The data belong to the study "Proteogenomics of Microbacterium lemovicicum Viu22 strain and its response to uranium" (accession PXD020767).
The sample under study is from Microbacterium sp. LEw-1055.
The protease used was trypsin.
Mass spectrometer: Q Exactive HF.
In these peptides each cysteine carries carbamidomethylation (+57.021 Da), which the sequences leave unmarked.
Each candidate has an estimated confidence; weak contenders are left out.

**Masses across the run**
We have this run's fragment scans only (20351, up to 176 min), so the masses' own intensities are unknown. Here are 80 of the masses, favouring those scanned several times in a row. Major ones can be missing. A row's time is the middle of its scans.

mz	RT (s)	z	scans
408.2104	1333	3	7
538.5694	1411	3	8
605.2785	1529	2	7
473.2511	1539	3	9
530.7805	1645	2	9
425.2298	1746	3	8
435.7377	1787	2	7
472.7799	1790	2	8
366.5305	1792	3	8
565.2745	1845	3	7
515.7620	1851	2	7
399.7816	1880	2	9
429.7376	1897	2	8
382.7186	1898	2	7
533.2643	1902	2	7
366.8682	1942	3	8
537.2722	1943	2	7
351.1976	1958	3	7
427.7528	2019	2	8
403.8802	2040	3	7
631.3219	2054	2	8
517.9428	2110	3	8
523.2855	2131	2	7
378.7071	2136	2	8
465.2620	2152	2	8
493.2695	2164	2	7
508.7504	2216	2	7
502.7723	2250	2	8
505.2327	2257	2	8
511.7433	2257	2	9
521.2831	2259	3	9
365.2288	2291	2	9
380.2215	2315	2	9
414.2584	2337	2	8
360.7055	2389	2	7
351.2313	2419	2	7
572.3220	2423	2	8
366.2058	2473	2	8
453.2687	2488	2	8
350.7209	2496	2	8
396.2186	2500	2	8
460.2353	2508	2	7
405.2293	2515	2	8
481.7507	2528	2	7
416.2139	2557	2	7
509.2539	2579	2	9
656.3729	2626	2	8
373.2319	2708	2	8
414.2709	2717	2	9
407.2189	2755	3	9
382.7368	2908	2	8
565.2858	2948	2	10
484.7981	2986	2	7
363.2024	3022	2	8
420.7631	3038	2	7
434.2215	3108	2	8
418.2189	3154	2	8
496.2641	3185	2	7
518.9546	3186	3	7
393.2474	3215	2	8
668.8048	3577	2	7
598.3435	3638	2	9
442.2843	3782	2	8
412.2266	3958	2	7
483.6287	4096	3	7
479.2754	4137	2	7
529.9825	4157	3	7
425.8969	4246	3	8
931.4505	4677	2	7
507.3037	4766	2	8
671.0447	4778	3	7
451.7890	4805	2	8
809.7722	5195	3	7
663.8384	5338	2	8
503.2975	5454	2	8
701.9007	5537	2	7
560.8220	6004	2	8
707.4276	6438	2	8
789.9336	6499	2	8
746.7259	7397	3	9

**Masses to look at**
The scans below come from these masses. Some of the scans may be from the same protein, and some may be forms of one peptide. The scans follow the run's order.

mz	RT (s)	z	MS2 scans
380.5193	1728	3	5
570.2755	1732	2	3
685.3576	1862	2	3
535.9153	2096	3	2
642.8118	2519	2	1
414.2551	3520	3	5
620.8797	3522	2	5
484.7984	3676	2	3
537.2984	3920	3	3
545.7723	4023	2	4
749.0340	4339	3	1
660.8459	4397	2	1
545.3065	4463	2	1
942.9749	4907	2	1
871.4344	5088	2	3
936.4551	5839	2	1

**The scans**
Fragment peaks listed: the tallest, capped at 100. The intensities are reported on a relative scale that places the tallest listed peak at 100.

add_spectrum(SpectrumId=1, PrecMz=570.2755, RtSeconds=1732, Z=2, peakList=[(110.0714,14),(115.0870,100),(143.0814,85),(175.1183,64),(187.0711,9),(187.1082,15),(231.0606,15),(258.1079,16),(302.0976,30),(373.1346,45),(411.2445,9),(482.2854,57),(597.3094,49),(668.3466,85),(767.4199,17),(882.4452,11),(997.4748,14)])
Proposed peptide: AADDVADAVHR
Estimated probability: 99%
Close rivals: none in contention
Ion assignments: {"110.07": "H immonium", "115.09": "a2", "143.08": "b2", "175.12": "y1", "187.07": "internal AD", "231.06": "internal DD", "258.11": "b3", "302.10": "internal ADD", "373.13": "b4", "411.24": "y3", "482.29": "y4", "597.31": "y5", "668.35": "y6", "767.42": "y7", "882.45": "y8", "997.47": "y9"}

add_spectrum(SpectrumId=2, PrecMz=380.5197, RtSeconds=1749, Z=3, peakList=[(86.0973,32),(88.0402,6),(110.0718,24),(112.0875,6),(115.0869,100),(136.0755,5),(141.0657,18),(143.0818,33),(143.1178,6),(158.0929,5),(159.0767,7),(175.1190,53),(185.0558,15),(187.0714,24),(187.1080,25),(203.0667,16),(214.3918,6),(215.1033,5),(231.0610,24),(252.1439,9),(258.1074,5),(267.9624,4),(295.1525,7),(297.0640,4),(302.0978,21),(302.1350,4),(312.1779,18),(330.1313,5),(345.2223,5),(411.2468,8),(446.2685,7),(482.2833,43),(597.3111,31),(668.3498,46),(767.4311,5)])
Same neutral mass as scan 1, in a different charge state and at about the same time. Shared peaks include scan 1's b2, b3, y1, y3, y4, y5 and y6.
Proposed peptide: AADDVADAVHR
Estimated probability: 99%
Close rivals: none in contention
Ion assignments: {"88.04": "D immonium", "110.07": "H immonium", "112.09": "R-NH3 immonium", "115.09": "a2", "143.08": "b2", "158.09": "y1-NH3", "159.08": "internal AD-CO", "175.12": "y1", "187.07": "internal AD", "187.11": "internal DV-CO", "203.07": "internal DD-CO", "215.10": "internal DV", "231.06": "internal DD", "258.11": "b3", "295.15": "y2-NH3", "302.10": "internal ADD", "312.18": "y2", "330.13": "internal DDV", "411.25": "y3", "482.28": "y4", "597.31": "y5", "668.35": "y6"}

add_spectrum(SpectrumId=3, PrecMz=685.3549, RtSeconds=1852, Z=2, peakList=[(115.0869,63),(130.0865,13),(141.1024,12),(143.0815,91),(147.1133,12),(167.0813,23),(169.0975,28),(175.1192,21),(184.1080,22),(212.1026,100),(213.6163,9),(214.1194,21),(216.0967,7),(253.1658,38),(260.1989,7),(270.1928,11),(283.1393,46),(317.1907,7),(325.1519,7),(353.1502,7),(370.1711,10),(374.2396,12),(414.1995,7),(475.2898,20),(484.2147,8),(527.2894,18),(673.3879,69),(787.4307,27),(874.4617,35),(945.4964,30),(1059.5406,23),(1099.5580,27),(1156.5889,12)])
Proposed peptide: AAAPNASNPTTNIK
Estimated probability: 99%
Close rivals: none in contention
Ion assignments: {"115.09": "a2", "130.09": "y1-NH3", "141.10": "internal AP-CO", "143.08": "b2", "147.11": "y1", "169.10": "internal AP", "184.11": "internal PN-CO", "212.10": "internal PN", "214.12": "b3", "216.10": "internal TN", "260.20": "y2", "283.14": "internal APN", "370.17": "internal PNAS", "374.24": "y3", "414.20": "internal NPTT", "475.29": "y4", "484.21": "internal PNASN", "673.39": "y6", "787.43": "y7", "874.46": "y8", "945.50": "y9", "1059.54": "y10", "1156.59": "y11"}

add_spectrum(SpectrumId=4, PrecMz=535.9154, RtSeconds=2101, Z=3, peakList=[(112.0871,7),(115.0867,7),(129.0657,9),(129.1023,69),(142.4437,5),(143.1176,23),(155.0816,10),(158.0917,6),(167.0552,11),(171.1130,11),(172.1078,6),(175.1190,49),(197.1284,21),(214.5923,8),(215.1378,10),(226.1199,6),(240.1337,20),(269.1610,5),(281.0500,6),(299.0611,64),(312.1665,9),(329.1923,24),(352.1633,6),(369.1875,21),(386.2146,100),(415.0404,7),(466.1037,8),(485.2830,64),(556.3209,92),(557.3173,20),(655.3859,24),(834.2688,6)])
Proposed peptide: unknown

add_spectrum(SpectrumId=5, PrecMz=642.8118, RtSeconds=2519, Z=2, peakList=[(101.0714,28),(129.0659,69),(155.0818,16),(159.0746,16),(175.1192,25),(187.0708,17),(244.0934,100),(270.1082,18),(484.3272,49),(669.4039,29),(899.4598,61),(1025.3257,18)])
Proposed peptide: GADAADDANPIVR
Estimated probability: 99%
Close rivals: none in contention
Ion assignments: {"101.07": "a2", "129.07": "b2", "175.12": "y1", "187.07": "internal AD", "244.09": "b3", "484.33": "y4", "669.40": "y6", "899.46": "y8"}

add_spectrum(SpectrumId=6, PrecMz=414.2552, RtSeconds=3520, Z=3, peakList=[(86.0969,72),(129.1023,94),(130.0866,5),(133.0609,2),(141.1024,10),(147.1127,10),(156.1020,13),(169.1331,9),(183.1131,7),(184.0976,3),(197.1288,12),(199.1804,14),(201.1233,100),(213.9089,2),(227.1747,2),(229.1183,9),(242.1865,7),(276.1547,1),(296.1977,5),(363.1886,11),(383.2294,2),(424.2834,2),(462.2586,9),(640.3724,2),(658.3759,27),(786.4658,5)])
Proposed peptide: DIILKPVVSEK
Estimated probability: 99%
Close rivals: none in contention
Source protein: 50S ribosomal protein L23 (rplW, A0ACD4B480, Microbacterium maritypicum)
Ion assignments: {"86.10": "L/I immonium", "129.10": "y1-H2O", "130.09": "y1-NH3", "147.11": "y1", "169.13": "internal PV-CO", "197.13": "internal PV", "199.18": "internal II-CO", "201.12": "a2", "227.17": "internal II", "229.12": "b2", "242.19": "internal LK", "276.15": "y2", "296.20": "internal PVV", "363.19": "y3", "383.23": "internal PVVS", "462.26": "y4", "640.37": "y6-H2O", "658.38": "y6", "786.47": "y7"}

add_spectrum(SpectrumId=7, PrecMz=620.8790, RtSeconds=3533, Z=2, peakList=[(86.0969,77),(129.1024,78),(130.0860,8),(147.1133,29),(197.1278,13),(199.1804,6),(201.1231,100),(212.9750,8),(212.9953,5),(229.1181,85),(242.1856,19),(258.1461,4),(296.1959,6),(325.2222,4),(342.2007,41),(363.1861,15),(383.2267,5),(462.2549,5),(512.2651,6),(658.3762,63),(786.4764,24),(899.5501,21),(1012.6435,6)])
Same neutral mass as scan 6, in a different charge state and at about the same time. Recurring here: scan 6's b2, y1, y3, y4, y6 and y7.
Proposed peptide: DIILKPVVSEK
Estimated probability: 99%
Close rivals: none in contention
Source protein: 50S ribosomal protein L23 (rplW, A0ACD4B480, Microbacterium maritypicum)
Ion assignments: {"86.10": "L/I immonium", "129.10": "y1-H2O", "130.09": "y1-NH3", "147.11": "y1", "197.13": "internal PV", "201.12": "a2", "229.12": "b2", "242.19": "internal LK", "258.15": "y2-H2O", "296.20": "internal PVV", "325.22": "internal KPV", "342.20": "b3", "363.19": "y3", "383.23": "internal PVVS", "462.25": "y4", "658.38": "y6", "786.48": "y7", "899.55": "y8", "1012.64": "y9"}

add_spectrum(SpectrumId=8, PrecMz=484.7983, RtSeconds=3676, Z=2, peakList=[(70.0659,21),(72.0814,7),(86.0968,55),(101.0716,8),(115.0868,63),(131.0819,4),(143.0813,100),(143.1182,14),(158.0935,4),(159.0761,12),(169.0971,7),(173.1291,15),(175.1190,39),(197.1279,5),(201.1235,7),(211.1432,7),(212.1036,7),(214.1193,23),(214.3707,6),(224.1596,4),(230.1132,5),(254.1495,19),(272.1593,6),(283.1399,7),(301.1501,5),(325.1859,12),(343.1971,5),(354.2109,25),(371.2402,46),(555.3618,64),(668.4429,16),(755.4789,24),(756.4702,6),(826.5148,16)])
Proposed peptide: AAASLALPVR
Estimated probability: 99%
Close rivals: none in contention
Ion assignments: {"70.07": "P immonium", "72.08": "V immonium", "86.10": "L/I immonium", "115.09": "a2", "131.08": "internal AS-CO", "143.08": "b2", "158.09": "y1-NH3", "159.08": "internal AS", "173.13": "internal SL-CO", "175.12": "y1", "197.13": "internal PV", "201.12": "internal SL", "211.14": "internal LP", "212.10": "internal AAS-H2O", "214.12": "b3", "230.11": "internal AAS", "254.15": "internal ASL-H2O", "272.16": "internal ASL", "283.14": "b4-H2O", "301.15": "b4", "343.20": "internal AASL", "354.21": "y3-NH3", "371.24": "y3", "555.36": "y5", "668.44": "y6", "755.48": "y7", "826.51": "y8"}

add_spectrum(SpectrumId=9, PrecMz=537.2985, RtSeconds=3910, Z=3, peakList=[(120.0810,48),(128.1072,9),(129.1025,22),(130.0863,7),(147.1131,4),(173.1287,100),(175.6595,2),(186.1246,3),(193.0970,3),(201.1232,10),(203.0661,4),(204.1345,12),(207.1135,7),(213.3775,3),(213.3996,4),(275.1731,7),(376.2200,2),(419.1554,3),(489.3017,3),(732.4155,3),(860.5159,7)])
Proposed peptide: SIFSDSIKDKLTAGK
Estimated probability: 99%
Close rivals: none in contention
Ion assignments: {"120.08": "F immonium", "129.10": "y1-H2O", "130.09": "y1-NH3", "147.11": "y1", "173.13": "a2", "186.12": "y2-H2O", "201.12": "b2", "203.07": "internal SD", "204.13": "y2", "275.17": "y3", "376.22": "y4", "489.30": "y5", "732.42": "y7", "860.52": "y8"}

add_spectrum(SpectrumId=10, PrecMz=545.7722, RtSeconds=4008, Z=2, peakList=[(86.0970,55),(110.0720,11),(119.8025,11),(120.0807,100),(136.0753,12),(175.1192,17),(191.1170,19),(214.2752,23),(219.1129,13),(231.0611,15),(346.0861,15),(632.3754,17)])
Proposed peptide: DDDLSALSVR
Estimated probability: 90%
Close rivals: none in contention
Ion assignments: {"86.10": "L/I immonium", "175.12": "y1", "231.06": "b2", "346.09": "b3", "632.38": "y6"}

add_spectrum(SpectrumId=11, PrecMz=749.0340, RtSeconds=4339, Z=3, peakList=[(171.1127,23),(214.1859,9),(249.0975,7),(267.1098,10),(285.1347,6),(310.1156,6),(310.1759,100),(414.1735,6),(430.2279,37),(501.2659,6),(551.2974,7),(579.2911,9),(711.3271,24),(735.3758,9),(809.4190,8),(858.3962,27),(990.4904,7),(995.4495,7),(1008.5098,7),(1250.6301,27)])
Proposed peptide: GLVGDHGVSVSIEHFGASADYK
Estimated probability: 90%
Close rivals: none in contention
Ion assignments: {"171.11": "b2", "249.10": "internal EH-H2O", "267.11": "internal EH", "285.13": "internal HF", "310.12": "internal GDH", "310.18": "y2", "414.17": "internal EHF", "579.29": "b6", "711.33": "y7", "735.38": "b8", "858.40": "y8", "990.49": "b11-H2O", "995.45": "y9", "1008.51": "b11", "1250.63": "b13"}

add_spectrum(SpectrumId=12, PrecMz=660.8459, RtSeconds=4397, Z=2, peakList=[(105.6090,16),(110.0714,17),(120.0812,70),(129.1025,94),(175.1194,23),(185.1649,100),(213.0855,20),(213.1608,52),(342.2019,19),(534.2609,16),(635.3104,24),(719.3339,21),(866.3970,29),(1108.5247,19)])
Proposed peptide: IVELFSEEGAAR
Estimated probability: 90%
Close rivals: none in contention
Ion assignments: {"120.08": "F immonium", "175.12": "y1", "185.16": "a2", "213.16": "b2", "342.20": "b3", "719.33": "y7", "866.40": "y8", "1108.52": "y10"}

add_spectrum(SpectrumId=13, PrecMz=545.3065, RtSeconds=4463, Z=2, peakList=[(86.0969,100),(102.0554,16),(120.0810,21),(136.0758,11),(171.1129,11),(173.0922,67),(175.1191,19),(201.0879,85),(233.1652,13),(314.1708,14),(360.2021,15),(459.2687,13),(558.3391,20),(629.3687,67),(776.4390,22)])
Proposed peptide: AELFAVVANR
Estimated probability: 98%
Close rivals: none in contention
Ion assignments: {"86.10": "L/I immonium", "102.06": "E immonium", "120.08": "F immonium", "171.11": "internal AV", "173.09": "a2", "175.12": "y1", "201.09": "b2", "314.17": "b3", "360.20": "y3", "459.27": "y4", "558.34": "y5", "629.37": "y6", "776.44": "y7"}

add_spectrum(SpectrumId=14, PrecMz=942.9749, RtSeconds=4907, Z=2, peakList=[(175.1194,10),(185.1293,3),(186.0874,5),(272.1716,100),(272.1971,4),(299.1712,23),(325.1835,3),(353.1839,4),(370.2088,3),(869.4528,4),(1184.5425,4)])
Proposed peptide: IGQIAAFEADGSLQPDPR
Estimated probability: 90%
Close rivals: none in contention
Ion assignments: {"175.12": "y1", "185.13": "internal IA", "186.09": "internal GQ", "272.17": "y2", "299.17": "b3", "370.21": "internal GQIA", "869.45": "y8", "1184.54": "y11"}

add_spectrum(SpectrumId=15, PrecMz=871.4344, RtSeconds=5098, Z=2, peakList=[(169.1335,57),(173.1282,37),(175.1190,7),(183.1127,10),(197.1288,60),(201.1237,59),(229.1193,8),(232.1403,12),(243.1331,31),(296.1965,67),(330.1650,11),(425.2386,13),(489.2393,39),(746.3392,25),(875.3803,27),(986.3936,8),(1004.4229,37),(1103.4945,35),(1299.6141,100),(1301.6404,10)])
Proposed peptide: LSLEPVVEEAADQEGR
Estimated probability: 99%
Close rivals: none in contention
Ion assignments: {"169.13": "internal PV-CO", "173.13": "a2", "175.12": "y1", "183.11": "b2-H2O", "197.13": "internal PV", "201.12": "b2", "229.12": "internal VE", "232.14": "y2", "243.13": "internal LE", "296.20": "b3-H2O", "330.17": "internal SLE", "425.24": "b4-H2O", "489.24": "y4", "746.34": "y7", "875.38": "y8", "1004.42": "y9", "1103.49": "y10", "1299.61": "y12"}

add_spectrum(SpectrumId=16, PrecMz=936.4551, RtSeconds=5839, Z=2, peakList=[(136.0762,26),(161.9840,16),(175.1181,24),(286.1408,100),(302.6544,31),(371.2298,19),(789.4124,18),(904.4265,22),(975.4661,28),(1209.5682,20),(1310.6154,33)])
Proposed peptide: IGDLYTSFADTAAIEER
Estimated probability: 90%
Close rivals: none in contention
Ion assignments: {"136.08": "Y immonium", "175.12": "y1", "286.14": "b3", "789.41": "y7", "904.43": "y8", "975.47": "y9", "1209.57": "y11", "1310.62": "y12"}

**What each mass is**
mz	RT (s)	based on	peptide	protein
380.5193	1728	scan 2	AADDVADAVHR	-
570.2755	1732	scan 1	AADDVADAVHR	-
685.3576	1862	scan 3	AAAPNASNPTTNIK	-
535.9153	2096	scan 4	unlabelled	-
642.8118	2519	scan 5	GADAADDANPIVR	-
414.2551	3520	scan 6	DIILKPVVSEK	rplW
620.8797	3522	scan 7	DIILKPVVSEK	rplW
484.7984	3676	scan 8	AAASLALPVR	-
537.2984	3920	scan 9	SIFSDSIKDKLTAGK	-
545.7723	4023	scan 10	DDDLSALSVR	-
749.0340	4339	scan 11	GLVGDHGVSVSIEHFGASADYK	-
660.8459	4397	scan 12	IVELFSEEGAAR	-
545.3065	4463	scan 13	AELFAVVANR	-
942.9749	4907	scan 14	IGQIAAFEADGSLQPDPR	-
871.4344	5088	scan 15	LSLEPVVEEAADQEGR	-
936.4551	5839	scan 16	IGDLYTSFADTAAIEER	-